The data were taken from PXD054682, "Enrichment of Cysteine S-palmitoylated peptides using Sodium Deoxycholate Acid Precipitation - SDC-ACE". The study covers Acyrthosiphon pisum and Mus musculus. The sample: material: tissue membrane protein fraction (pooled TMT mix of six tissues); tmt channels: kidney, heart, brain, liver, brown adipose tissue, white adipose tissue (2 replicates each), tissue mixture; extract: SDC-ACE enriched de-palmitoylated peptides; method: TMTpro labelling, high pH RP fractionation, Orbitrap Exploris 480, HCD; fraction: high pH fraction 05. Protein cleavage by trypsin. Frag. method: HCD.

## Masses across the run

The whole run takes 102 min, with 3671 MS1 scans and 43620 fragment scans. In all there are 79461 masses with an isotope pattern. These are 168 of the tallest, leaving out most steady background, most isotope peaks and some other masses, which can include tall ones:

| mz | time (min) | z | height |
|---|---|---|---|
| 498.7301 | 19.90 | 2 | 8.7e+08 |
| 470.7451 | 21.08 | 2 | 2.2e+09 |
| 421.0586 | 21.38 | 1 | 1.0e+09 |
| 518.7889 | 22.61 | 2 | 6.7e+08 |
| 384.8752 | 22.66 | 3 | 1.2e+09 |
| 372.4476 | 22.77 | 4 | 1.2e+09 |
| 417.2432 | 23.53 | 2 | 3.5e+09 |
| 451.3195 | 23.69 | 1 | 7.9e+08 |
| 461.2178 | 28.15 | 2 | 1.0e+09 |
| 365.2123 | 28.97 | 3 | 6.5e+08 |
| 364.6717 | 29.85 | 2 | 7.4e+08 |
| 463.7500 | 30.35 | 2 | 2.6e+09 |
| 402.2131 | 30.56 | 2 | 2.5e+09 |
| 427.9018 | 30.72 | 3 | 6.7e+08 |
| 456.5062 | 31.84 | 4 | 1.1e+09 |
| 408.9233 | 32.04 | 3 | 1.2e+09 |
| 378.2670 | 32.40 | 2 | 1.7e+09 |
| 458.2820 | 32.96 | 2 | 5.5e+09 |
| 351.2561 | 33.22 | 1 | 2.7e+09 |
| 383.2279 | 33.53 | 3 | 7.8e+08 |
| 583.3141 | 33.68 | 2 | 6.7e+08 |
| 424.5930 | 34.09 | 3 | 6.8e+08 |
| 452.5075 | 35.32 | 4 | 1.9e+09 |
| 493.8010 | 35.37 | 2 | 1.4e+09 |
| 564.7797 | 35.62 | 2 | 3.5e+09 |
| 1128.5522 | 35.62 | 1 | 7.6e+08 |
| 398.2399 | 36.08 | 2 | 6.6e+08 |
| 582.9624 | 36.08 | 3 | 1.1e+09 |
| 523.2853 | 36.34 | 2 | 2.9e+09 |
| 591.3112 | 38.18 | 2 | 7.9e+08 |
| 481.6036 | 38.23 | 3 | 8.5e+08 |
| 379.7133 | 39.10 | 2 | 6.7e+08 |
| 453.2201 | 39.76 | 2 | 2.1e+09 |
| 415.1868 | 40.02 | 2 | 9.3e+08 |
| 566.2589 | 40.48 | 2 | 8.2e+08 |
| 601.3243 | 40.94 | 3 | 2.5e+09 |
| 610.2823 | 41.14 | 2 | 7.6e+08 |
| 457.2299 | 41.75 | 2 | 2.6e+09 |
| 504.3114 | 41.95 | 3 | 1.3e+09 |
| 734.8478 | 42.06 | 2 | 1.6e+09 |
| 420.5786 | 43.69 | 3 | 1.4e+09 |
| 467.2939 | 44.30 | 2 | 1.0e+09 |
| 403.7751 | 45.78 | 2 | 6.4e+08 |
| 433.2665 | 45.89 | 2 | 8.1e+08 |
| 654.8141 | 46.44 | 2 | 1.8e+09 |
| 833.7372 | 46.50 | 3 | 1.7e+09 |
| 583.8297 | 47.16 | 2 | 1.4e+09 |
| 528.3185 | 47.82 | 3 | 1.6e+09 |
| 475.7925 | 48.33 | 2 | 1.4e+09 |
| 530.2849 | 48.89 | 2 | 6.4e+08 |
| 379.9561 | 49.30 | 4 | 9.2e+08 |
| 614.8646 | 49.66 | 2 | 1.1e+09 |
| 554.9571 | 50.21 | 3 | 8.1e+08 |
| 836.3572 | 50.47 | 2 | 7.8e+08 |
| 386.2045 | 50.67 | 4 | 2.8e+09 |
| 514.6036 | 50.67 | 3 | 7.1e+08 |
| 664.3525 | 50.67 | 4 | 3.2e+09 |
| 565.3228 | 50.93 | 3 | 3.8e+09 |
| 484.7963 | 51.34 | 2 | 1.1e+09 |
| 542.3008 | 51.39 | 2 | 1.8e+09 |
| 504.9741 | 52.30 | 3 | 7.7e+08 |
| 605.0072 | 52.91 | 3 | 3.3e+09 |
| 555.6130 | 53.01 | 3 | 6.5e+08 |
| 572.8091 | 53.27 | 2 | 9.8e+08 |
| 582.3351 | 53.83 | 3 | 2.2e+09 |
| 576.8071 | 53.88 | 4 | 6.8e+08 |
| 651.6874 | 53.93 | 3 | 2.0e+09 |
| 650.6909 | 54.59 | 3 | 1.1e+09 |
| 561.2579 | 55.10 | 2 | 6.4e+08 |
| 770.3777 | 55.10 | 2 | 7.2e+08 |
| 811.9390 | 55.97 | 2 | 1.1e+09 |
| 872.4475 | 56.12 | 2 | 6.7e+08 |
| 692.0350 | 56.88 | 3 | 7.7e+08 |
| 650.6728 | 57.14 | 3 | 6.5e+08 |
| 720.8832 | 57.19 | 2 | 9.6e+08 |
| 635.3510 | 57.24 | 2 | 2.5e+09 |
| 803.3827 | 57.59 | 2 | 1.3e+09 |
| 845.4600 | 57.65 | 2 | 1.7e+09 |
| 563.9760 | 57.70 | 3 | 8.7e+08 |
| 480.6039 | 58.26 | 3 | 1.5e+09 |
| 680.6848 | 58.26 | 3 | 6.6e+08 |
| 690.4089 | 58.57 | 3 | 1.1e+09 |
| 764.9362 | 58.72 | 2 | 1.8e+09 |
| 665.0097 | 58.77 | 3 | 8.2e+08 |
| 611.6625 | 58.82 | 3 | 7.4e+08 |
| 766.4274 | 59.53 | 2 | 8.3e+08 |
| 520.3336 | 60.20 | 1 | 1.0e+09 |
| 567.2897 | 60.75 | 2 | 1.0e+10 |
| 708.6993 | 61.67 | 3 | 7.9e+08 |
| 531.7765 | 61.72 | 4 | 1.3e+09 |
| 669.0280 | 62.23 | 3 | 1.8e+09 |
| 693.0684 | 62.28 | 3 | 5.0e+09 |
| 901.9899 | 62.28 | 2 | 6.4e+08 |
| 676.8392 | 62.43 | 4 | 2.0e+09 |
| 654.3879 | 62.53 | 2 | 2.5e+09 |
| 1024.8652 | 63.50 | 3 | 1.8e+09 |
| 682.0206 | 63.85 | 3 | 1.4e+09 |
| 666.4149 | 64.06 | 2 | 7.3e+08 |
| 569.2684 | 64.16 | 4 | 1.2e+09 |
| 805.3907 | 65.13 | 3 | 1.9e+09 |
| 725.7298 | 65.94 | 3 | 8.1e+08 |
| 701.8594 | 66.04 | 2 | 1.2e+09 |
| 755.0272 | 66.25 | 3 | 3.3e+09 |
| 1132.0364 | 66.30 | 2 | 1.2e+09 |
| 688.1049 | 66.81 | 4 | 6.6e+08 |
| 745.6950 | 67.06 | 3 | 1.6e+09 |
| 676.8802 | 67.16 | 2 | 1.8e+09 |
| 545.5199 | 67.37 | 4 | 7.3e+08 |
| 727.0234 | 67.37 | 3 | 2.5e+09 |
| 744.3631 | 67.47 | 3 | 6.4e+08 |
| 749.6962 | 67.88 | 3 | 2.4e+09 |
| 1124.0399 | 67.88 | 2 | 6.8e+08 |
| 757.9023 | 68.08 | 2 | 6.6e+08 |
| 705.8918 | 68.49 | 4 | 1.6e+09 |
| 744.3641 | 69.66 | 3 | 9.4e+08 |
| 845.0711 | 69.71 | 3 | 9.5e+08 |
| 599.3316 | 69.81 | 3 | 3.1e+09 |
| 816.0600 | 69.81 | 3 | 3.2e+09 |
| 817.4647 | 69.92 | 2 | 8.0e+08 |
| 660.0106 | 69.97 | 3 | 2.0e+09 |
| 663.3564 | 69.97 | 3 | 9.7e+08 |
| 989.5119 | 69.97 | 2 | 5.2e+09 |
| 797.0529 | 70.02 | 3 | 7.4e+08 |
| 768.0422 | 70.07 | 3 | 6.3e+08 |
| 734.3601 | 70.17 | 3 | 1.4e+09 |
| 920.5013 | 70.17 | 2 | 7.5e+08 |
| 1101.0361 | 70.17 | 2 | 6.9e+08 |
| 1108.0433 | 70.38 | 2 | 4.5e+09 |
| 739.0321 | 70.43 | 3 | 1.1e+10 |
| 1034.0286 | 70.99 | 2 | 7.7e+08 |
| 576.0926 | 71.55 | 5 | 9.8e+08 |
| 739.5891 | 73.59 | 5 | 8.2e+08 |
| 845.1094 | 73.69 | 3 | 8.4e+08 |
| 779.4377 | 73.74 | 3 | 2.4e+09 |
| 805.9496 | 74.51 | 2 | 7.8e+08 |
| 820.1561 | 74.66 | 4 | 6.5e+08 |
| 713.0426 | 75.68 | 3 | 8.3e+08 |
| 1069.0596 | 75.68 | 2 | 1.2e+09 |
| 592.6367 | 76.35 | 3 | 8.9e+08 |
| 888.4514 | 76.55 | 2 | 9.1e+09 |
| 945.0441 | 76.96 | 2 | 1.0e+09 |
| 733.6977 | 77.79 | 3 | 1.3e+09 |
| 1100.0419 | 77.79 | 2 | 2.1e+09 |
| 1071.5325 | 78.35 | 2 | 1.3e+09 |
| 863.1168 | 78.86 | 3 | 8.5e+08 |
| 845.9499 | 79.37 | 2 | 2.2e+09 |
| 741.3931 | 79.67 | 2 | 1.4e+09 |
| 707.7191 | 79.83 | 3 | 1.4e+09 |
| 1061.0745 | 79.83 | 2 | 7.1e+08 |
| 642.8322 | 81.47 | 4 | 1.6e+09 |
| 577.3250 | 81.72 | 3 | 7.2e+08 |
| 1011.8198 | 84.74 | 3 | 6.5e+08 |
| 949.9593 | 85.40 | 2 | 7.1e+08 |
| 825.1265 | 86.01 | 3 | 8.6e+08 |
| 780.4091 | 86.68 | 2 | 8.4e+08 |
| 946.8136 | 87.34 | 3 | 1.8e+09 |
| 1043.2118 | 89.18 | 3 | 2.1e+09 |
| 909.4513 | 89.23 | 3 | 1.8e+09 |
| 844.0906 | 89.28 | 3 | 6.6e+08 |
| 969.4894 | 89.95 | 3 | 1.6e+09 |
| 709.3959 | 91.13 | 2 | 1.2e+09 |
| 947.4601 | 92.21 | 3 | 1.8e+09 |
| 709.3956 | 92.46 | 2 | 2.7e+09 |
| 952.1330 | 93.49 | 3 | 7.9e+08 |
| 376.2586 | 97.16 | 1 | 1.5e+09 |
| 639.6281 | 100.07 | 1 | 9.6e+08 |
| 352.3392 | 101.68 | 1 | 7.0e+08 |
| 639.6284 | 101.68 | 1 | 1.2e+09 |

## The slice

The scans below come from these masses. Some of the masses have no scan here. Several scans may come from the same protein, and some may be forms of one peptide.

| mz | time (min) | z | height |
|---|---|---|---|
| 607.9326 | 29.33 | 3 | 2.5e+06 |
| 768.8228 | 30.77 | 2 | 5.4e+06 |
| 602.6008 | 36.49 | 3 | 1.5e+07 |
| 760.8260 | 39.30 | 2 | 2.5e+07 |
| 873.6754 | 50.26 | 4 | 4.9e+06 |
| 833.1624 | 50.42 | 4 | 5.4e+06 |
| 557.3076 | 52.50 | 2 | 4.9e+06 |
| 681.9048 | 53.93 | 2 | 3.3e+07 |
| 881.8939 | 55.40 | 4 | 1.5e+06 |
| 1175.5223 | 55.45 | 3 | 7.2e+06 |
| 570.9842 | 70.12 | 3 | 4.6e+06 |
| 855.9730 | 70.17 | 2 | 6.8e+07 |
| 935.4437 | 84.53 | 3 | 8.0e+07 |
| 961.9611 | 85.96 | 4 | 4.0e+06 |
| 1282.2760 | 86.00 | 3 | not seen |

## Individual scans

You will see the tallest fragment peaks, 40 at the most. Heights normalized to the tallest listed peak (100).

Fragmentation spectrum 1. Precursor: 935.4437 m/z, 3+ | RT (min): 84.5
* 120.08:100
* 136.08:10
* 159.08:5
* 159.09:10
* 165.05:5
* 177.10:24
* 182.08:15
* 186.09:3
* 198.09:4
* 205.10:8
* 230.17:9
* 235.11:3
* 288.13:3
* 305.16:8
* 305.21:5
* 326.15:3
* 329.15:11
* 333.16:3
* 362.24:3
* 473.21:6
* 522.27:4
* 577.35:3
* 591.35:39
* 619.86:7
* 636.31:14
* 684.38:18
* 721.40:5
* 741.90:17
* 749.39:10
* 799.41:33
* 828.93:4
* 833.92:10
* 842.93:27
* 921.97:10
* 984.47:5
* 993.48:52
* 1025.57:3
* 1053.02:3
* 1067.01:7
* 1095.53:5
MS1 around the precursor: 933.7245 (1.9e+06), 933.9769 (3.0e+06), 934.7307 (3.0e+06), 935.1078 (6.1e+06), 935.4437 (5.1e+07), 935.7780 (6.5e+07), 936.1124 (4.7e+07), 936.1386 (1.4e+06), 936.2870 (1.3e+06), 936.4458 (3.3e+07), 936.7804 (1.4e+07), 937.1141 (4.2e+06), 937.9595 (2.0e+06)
Best candidate: (+304.21)-GC(+57.02)NIK(+304.21)GEDDSWDFGTGAGFY
Assignment confidence: very strong, 99%
Source protein: S-formylglutathione hydrolase (Esd, Q9R0P3)
Labelled peaks: immonium F at 120.08; b12 2+ at 993.48; b5 2+ at 591.35; b9 2+ at 799.41; b10 2+ at 842.93; int. FG-CO at 177.10; b7 2+ at 684.38; b8 2+ at 741.90; y1 at 182.08; b3 at 636.31; y2 at 329.15; b10-H2O 2+ at 833.92; immonium W at 159.09; immonium Y at 136.08; b4 at 749.39; int. FG at 205.10; b6 2+ at 619.86; b13 2+ at 1067.01; b12-H2O 2+ at 984.47; b14 2+ at 1095.53; tag ion at 305.21; int. GT at 159.08; a4 at 721.40; b2 at 522.27; int. GAG at 186.09; b1 at 362.24; int. GAGF at 333.16

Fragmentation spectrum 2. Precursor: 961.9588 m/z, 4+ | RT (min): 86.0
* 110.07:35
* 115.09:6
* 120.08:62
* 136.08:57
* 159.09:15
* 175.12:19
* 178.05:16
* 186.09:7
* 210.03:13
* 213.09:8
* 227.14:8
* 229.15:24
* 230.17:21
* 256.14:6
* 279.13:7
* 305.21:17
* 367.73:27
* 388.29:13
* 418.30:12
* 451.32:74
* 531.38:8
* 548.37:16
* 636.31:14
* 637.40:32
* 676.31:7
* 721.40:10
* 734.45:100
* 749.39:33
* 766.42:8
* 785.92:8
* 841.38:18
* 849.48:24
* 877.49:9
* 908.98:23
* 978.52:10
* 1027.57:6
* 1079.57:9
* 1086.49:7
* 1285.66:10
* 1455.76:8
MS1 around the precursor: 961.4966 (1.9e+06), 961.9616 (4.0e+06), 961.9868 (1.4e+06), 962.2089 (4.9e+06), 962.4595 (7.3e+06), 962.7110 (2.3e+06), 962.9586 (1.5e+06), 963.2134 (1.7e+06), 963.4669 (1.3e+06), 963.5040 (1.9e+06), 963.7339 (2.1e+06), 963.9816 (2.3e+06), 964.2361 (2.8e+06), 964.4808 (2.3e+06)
Best candidate: GC(+57.02)NIK(+304.21)GEDDSWDFGTGAGFYVNATEDPWK(+304.21)
Assignment confidence: strong, 90%
Source protein: S-formylglutathione hydrolase (Esd, Q9R0P3)
Labelled peaks: y3 at 734.45; y1 at 451.32; immonium F at 120.08; immonium Y at 136.08; y2 at 637.40; y3 2+ at 367.73; y4 at 849.48; b12 2+ at 841.38; tag ion at 305.21; immonium W at 159.09; y5 at 978.52; b5 at 877.49; y6 at 1079.57; int. DP at 213.09; int. NA at 186.09; b18 2+ at 1086.49

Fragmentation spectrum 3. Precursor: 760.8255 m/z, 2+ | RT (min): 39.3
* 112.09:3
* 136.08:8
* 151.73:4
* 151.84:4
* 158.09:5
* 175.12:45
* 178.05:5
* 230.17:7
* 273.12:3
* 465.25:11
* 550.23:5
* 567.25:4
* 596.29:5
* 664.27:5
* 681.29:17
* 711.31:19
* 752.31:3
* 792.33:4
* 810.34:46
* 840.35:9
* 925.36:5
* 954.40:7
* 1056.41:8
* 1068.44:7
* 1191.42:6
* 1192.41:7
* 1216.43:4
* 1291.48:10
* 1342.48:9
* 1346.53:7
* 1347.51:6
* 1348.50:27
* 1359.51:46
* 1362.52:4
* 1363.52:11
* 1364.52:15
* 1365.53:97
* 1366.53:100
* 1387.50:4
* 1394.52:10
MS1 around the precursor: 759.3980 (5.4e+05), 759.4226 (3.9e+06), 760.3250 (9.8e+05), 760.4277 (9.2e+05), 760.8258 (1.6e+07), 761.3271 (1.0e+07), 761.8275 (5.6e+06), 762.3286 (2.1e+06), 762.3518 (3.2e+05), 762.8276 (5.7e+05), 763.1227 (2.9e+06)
Best candidate: (+304.21)-C(+57.02)MDENNYDR
Assignment confidence: very strong, 99%
Source protein: Coiled-coil-helix-coiled-coil-helix domain-containing protein 7 (Chchd7, Q8K2Q5)
Labelled peaks: y6 at 810.34; y1 at 175.12; b3 at 711.31; y5 at 681.29; b1 at 465.25; b4 at 840.35; y8 at 1056.41; immonium Y at 136.08; b5 at 954.40; b6 at 1068.44; b8 at 1346.53; b2 at 596.29; y7 at 925.36; y5-NH3 at 664.27; y1-NH3 at 158.09; y4-NH3 at 550.23; y4 at 567.25; y6-H2O at 792.33; immonium R-NH3 at 112.09; y2-NH3 at 273.12; precursor-NH3 2+ at 752.31

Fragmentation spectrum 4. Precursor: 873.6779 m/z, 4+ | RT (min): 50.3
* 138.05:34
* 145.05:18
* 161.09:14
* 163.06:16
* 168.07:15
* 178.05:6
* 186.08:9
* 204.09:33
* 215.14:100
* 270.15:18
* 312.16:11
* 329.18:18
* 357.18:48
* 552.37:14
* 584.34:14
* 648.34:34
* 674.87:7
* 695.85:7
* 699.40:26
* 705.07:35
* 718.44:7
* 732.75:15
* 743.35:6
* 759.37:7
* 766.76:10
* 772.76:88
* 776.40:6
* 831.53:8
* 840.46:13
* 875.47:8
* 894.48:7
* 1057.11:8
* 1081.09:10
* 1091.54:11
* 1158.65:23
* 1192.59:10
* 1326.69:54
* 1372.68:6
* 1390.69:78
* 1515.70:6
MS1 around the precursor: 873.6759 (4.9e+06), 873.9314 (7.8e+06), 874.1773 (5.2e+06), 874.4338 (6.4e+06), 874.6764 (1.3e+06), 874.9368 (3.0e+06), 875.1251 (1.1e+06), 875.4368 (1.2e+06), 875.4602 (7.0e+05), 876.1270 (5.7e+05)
Best candidate: (+304.21)-VSQVLHEGGHN(+1378.48)VTK(+304.21)
Assignment confidence: strong, 90%
Source protein: UDP-glucuronosyltransferase 3A2 (Ugt3a2, Q8JZZ0)
Labelled peaks: Y1 3+ at 772.76; Y0 3+ at 705.07; HexNAc fragment at 138.05; HexNAc at 204.09; Y1 2+ at 1158.65; HexNAc-2H2O at 168.07; y2 at 552.37; Y2 3+ at 840.46; HexNAc-H2O at 186.08; b5 at 831.53; Y0 2+ at 1057.11; Y3 3+ at 894.48; b10 2+ at 674.87; b4 at 718.44

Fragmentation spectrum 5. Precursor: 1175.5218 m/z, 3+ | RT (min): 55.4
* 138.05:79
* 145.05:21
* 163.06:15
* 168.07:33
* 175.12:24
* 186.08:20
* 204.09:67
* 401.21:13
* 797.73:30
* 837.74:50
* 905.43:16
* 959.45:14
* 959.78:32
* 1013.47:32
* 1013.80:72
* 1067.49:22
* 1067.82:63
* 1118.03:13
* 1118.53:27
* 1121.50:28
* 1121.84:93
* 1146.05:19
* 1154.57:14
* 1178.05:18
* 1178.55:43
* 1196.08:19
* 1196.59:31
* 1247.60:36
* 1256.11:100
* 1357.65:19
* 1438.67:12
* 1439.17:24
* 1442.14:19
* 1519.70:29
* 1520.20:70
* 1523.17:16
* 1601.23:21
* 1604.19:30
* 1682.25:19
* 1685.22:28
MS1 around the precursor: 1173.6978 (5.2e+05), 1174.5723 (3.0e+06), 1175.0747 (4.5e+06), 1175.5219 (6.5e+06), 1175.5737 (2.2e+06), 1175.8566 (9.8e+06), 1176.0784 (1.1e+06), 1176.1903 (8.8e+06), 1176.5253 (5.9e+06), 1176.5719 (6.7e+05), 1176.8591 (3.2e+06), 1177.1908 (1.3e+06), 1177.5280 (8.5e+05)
Best candidate: unassigned

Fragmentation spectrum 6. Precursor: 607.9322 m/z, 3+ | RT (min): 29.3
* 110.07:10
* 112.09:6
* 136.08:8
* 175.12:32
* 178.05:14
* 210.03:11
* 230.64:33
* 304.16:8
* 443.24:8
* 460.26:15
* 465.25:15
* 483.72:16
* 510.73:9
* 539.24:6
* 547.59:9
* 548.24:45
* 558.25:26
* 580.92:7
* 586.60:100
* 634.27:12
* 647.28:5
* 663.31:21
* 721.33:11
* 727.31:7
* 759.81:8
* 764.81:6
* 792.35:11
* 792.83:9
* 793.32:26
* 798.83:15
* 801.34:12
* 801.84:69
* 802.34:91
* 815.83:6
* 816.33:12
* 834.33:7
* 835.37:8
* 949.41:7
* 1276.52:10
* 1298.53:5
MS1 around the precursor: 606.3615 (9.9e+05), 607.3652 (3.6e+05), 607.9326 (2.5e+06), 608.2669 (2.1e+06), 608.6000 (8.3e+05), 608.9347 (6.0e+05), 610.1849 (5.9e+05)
Best candidate: (+304.21)-C(+57.02)M(+15.99)DENNYDRER
Assignment confidence: very strong, 99%
Source protein: Coiled-coil-helix-coiled-coil-helix domain-containing protein 7 (Chchd7, Q8K2Q5)
Labelled peaks: precursor-CH4SO 3+ at 586.60; y8 2+ at 548.24; y3 2+ at 230.64; y1 at 175.12; b3-CH4SO at 663.31; y7 2+ at 483.72; b1 at 465.25; y3 at 460.26; y5-NH3 at 721.33; b4-CH4SO at 792.35; y6-NH3 at 835.37; b9 2+ at 759.81; immonium Y at 136.08; y3-NH3 at 443.24; y2 at 304.16; b3 at 727.31; y7-NH3 at 949.41; immonium R-NH3 at 112.09; y8-H2O 2+ at 539.24; b8-CH4SO at 1298.53

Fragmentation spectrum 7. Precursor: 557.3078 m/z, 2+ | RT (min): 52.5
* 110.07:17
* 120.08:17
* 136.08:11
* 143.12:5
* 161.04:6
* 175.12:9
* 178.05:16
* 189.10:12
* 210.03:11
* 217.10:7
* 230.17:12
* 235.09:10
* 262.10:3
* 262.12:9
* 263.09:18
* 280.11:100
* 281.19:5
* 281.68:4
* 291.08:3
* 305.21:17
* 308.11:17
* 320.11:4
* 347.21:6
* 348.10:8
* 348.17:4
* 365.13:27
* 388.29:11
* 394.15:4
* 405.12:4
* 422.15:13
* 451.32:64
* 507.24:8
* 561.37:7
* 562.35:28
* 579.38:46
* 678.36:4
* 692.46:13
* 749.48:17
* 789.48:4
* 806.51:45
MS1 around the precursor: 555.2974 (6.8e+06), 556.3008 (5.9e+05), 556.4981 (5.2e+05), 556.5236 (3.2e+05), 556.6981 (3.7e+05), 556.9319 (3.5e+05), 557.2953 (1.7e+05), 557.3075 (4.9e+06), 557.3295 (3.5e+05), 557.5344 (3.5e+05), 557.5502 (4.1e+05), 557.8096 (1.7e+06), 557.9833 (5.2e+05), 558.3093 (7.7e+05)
Best candidate: C(+57.02)FGGLQK(+304.21)
Assignment confidence: very strong, 99%
Source protein: S-formylglutathione hydrolase (Esd, Q9R0P3)
Labelled peaks: a2 at 280.11; y1 at 451.32; y2 at 579.38; y5 at 806.51; y2-NH3 at 562.35; b3 at 365.13; immonium F at 120.08; tag ion at 305.21; b2 at 308.11; y4 at 749.48; b4 at 422.15; y3 at 692.46; int. FGG at 262.12; y2-H2O at 561.37; y5-NH3 at 789.48; a4 at 394.15

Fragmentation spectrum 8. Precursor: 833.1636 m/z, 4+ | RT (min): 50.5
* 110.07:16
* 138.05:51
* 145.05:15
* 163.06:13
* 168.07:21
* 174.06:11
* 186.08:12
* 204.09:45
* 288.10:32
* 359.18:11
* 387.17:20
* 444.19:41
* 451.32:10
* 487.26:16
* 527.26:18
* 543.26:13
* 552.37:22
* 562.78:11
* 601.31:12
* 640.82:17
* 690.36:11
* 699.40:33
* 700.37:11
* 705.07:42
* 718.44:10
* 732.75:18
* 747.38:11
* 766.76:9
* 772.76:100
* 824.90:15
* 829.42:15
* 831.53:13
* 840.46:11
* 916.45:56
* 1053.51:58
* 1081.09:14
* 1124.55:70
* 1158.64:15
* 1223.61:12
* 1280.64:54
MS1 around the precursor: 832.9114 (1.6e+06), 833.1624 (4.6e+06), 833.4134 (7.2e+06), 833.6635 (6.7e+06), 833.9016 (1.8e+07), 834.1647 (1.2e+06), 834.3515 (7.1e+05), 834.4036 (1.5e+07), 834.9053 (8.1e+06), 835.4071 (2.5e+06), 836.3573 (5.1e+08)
Best candidate: (+304.21)-VSQVLHEGGHN(+1216.42)VTK(+304.21)
Assignment confidence: strong, 90%
Source protein: UDP-glucuronosyltransferase 3A2 (Ugt3a2, Q8JZZ0)
Labelled peaks: Y1 3+ at 772.76; HexNAc fragment at 138.05; HexNAc at 204.09; Y0 3+ at 705.07; y2 at 552.37; HexNAc-2H2O at 168.07; immonium H at 110.07; Y1 2+ at 1158.64; b5 at 831.53; HexNAc-H2O at 186.08; Y2 3+ at 840.46; b4 at 718.44; y1 at 451.32

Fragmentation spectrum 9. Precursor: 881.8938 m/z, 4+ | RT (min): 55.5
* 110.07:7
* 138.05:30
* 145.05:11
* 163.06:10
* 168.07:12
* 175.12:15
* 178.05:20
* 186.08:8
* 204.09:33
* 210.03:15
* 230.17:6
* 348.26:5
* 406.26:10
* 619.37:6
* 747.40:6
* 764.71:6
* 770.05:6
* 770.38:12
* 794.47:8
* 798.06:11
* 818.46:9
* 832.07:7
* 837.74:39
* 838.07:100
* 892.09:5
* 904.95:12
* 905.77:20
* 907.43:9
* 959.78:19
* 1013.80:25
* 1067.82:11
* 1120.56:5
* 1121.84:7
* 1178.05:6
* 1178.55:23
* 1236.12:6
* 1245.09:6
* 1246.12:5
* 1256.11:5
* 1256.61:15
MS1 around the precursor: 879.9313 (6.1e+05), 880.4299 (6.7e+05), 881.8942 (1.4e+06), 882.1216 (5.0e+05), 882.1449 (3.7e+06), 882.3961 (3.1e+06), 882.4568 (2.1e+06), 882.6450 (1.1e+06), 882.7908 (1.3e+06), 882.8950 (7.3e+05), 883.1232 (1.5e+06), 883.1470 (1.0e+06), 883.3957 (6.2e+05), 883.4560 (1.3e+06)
Best candidate: unidentified

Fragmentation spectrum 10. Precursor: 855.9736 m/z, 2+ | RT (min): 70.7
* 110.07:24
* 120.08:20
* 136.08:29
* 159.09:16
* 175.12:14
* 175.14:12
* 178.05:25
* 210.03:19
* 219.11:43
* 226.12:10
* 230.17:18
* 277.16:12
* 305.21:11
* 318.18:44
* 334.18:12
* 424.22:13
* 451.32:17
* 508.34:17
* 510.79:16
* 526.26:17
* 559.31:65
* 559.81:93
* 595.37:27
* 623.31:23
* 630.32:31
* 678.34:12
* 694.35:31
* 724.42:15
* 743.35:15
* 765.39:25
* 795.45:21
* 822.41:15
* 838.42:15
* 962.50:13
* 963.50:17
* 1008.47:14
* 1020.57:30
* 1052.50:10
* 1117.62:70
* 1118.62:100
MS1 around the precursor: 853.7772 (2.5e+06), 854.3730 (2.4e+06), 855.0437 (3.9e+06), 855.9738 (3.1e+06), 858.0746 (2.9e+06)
Best candidate: FAVYLPPQAESGK(+304.21)
Assignment confidence: very strong, 99%
Source protein: S-formylglutathione hydrolase (Esd, Q9R0P3)
Labelled peaks: y8 at 1117.62; y8 2+ at 559.31; b3 at 318.18; b2 at 219.11; y7 at 1020.57; immonium Y at 136.08; y3 at 595.37; y5 at 795.45; immonium F at 120.08; y1 at 451.32; y2 at 508.34; y7 2+ at 510.79; y4 at 724.42; int. AVY at 334.18; int. YL at 277.16; tag ion at 305.21; int. PQ at 226.12

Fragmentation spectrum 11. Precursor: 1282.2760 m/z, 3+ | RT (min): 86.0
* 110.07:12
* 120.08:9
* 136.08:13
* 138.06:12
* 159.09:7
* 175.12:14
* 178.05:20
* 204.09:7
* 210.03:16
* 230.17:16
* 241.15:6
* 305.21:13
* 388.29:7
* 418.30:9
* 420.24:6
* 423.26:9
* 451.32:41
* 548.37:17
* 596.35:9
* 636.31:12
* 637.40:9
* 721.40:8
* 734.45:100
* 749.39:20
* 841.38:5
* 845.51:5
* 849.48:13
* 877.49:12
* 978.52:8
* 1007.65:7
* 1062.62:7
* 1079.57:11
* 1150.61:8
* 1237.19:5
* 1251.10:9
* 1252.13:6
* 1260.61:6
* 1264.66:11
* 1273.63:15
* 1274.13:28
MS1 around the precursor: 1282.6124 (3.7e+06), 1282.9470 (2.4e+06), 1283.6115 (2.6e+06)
The same neutral mass as scan 2, in a different charge state and at about the same time. Recurring here: scan 2's b5, b12 2+, y1, y2, y3, y4, y5 and y6.
Best candidate: GC(+57.02)NIK(+304.21)GEDDSWDFGTGAGFYVNATEDPWK(+304.21)
Assignment confidence: strong, 90%
Source protein: S-formylglutathione hydrolase (Esd, Q9R0P3)
Labelled peaks: y3 at 734.45; y1 at 451.32; y4 at 849.48; tag ion at 305.21; immonium Y at 136.08; b5 at 877.49; y8 at 1264.66; y6 at 1079.57; y2 at 637.40; immonium F at 120.08; y7 at 1150.61; y5 at 978.52; immonium W at 159.09; b12 2+ at 841.38

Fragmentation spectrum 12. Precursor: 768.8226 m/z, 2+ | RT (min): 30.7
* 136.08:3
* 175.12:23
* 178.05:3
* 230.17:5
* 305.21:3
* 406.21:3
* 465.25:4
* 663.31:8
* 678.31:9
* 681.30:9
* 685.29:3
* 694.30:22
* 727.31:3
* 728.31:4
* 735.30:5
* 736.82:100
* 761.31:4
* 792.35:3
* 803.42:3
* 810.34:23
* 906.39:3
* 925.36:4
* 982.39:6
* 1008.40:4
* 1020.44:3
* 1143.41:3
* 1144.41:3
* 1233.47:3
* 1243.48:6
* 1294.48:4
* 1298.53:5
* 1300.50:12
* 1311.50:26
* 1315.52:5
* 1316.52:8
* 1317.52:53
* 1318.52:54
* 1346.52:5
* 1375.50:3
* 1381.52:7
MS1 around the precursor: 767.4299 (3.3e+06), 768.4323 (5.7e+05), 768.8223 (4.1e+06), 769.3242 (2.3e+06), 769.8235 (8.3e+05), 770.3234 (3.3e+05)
Against scan 3, this peptide measures about 15.99 Da heavier. Shared peaks include scan 3's b1, y1, y5, y6 and y7. Moved by the same mass: scan 3's b3 to 727.31.
Best candidate: (+304.21)-C(+57.02)M(+15.99)DENNYDR
Assignment confidence: very strong, 99%
Source protein: Coiled-coil-helix-coiled-coil-helix domain-containing protein 7 (Chchd7, Q8K2Q5)
Labelled peaks: precursor-CH4SO 2+ at 736.82; y1 at 175.12; y6 at 810.34; y5 at 681.30; b3-CH4SO at 663.31; b8-CH4SO at 1298.53; b1 at 465.25; y7 at 925.36; y8-CH4SO at 1008.40; immonium Y at 136.08; b4-CH4SO at 792.35; b5-CH4SO at 906.39; b6-CH4SO at 1020.44; b3 at 727.31; tag ion at 305.21

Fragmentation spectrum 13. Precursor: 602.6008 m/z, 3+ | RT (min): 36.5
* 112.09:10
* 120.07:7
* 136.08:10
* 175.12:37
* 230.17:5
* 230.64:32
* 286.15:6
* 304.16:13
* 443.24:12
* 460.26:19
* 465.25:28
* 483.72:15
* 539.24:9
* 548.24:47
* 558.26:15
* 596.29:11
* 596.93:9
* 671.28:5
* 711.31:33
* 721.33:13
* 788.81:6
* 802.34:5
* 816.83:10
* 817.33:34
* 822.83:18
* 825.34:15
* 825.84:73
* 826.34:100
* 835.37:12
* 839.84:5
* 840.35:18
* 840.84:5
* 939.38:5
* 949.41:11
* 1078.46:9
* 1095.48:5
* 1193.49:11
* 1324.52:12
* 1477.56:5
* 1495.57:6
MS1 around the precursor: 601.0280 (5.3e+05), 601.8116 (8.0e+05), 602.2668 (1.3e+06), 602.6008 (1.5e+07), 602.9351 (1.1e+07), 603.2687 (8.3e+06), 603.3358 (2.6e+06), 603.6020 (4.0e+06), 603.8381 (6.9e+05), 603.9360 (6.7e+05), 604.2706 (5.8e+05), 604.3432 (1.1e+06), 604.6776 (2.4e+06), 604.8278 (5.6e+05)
Compared with scan 6, the neutral mass is about 15.99 Da lighter. The peaks in common include that scan's b1, y1, y2, y3, y3 2+, y7 2+ and y8 2+. Shifted by that mass: scan 6's b3 to 711.31.
Best candidate: (+304.21)-C(+57.02)MDENNYDRER
Assignment confidence: very strong, 99%
Source protein: Coiled-coil-helix-coiled-coil-helix domain-containing protein 7 (Chchd7, Q8K2Q5)
Labelled peaks: y8 2+ at 548.24; y1 at 175.12; b3 at 711.31; y3 2+ at 230.64; b1 at 465.25; y3 at 460.26; b4 at 840.35; y7 2+ at 483.72; y4-NH3 at 558.26; y5-NH3 at 721.33; y2 at 304.16; y6-NH3 at 835.37; y3-NH3 at 443.24; y10-NH3 at 1324.52; y7-NH3 at 949.41; y9-NH3 at 1193.49; b2 at 596.29; immonium Y at 136.08; immonium R-NH3 at 112.09; y8-NH3 at 1078.46; y8-H2O 2+ at 539.24; precursor-NH3 3+ at 596.93; y2-H2O at 286.15; y10 2+ at 671.28; y8 at 1095.48

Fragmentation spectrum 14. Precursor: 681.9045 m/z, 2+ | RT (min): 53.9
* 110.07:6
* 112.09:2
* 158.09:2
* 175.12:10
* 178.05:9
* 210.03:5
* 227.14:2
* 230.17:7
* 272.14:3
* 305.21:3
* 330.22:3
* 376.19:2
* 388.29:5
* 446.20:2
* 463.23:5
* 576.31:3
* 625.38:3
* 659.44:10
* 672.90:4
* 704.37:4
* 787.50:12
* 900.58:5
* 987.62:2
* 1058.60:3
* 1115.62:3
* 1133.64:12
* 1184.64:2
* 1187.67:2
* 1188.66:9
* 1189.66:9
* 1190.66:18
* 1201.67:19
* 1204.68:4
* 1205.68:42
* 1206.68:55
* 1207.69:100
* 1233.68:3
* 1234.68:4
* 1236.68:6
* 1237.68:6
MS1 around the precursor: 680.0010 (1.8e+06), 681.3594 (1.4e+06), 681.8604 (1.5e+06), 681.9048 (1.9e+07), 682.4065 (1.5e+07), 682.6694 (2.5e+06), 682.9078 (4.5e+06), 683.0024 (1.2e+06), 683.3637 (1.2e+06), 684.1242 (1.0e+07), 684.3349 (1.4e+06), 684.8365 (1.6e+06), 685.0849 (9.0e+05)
Best candidate: (+42.01)-ALK(+304.21)QISSNR
Assignment confidence: very strong, 99%
Source protein: S-formylglutathione hydrolase (Esd, Q9R0P3)
Labelled peaks: b4 at 787.50; y1 at 175.12; b3 at 659.44; b5 at 900.58; y4 at 463.23; precursor-H2O 2+ at 672.90; y6 at 704.37; y5 at 576.31; tag ion at 305.21; y2-NH3 at 272.14; y8 2+ at 625.38; b2 at 227.14; immonium R-NH3 at 112.09; y4-NH3 at 446.20; y3 at 376.19; y1-NH3 at 158.09; b6 at 987.62

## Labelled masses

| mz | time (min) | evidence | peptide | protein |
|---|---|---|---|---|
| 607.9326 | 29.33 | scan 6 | (+304.21)-C(+57.02)M(+15.99)DENNYDRER | Chchd7 |
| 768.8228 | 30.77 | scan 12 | (+304.21)-C(+57.02)M(+15.99)DENNYDR | Chchd7 |
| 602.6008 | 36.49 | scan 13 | (+304.21)-C(+57.02)MDENNYDRER | Chchd7 |
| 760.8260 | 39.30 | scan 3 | (+304.21)-C(+57.02)MDENNYDR | Chchd7 |
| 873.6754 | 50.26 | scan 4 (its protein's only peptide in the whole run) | (+304.21)-VSQVLHEGGHN(+1378.48)VTK(+304.21) | Ugt3a2 (rests on one peptide) |
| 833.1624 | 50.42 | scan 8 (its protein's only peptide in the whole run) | (+304.21)-VSQVLHEGGHN(+1216.42)VTK(+304.21) | Ugt3a2 (rests on one peptide) |
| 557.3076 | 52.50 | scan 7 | C(+57.02)FGGLQK(+304.21) | Esd |
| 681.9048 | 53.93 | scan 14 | (+42.01)-ALK(+304.21)QISSNR | Esd |
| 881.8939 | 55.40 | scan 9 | no label | - |
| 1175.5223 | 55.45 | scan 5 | no label | - |
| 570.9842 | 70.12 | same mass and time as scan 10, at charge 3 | FAVYLPPQAESGK(+304.21) | Esd |
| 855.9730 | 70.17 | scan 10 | FAVYLPPQAESGK(+304.21) | Esd |
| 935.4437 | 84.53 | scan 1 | (+304.21)-GC(+57.02)NIK(+304.21)GEDDSWDFGTGAGFY | Esd |
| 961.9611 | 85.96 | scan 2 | GC(+57.02)NIK(+304.21)GEDDSWDFGTGAGFYVNATEDPWK(+304.21) | Esd |
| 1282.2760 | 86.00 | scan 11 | GC(+57.02)NIK(+304.21)GEDDSWDFGTGAGFYVNATEDPWK(+304.21) | Esd |

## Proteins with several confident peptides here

- Scans 1, 2, 7, 10, 11 and 14: 5 peptides of S-formylglutathione hydrolase (Esd, Q9R0P3). These scans cover residues 2-17, 32-44 and 87-115 of its 282 residues.
- Scans 3, 6, 12 and 13: 2 peptides of Coiled-coil-helix-coiled-coil-helix domain-containing protein 7 (Chchd7, Q8K2Q5). These scans cover residues 26-36 of its 85 residues.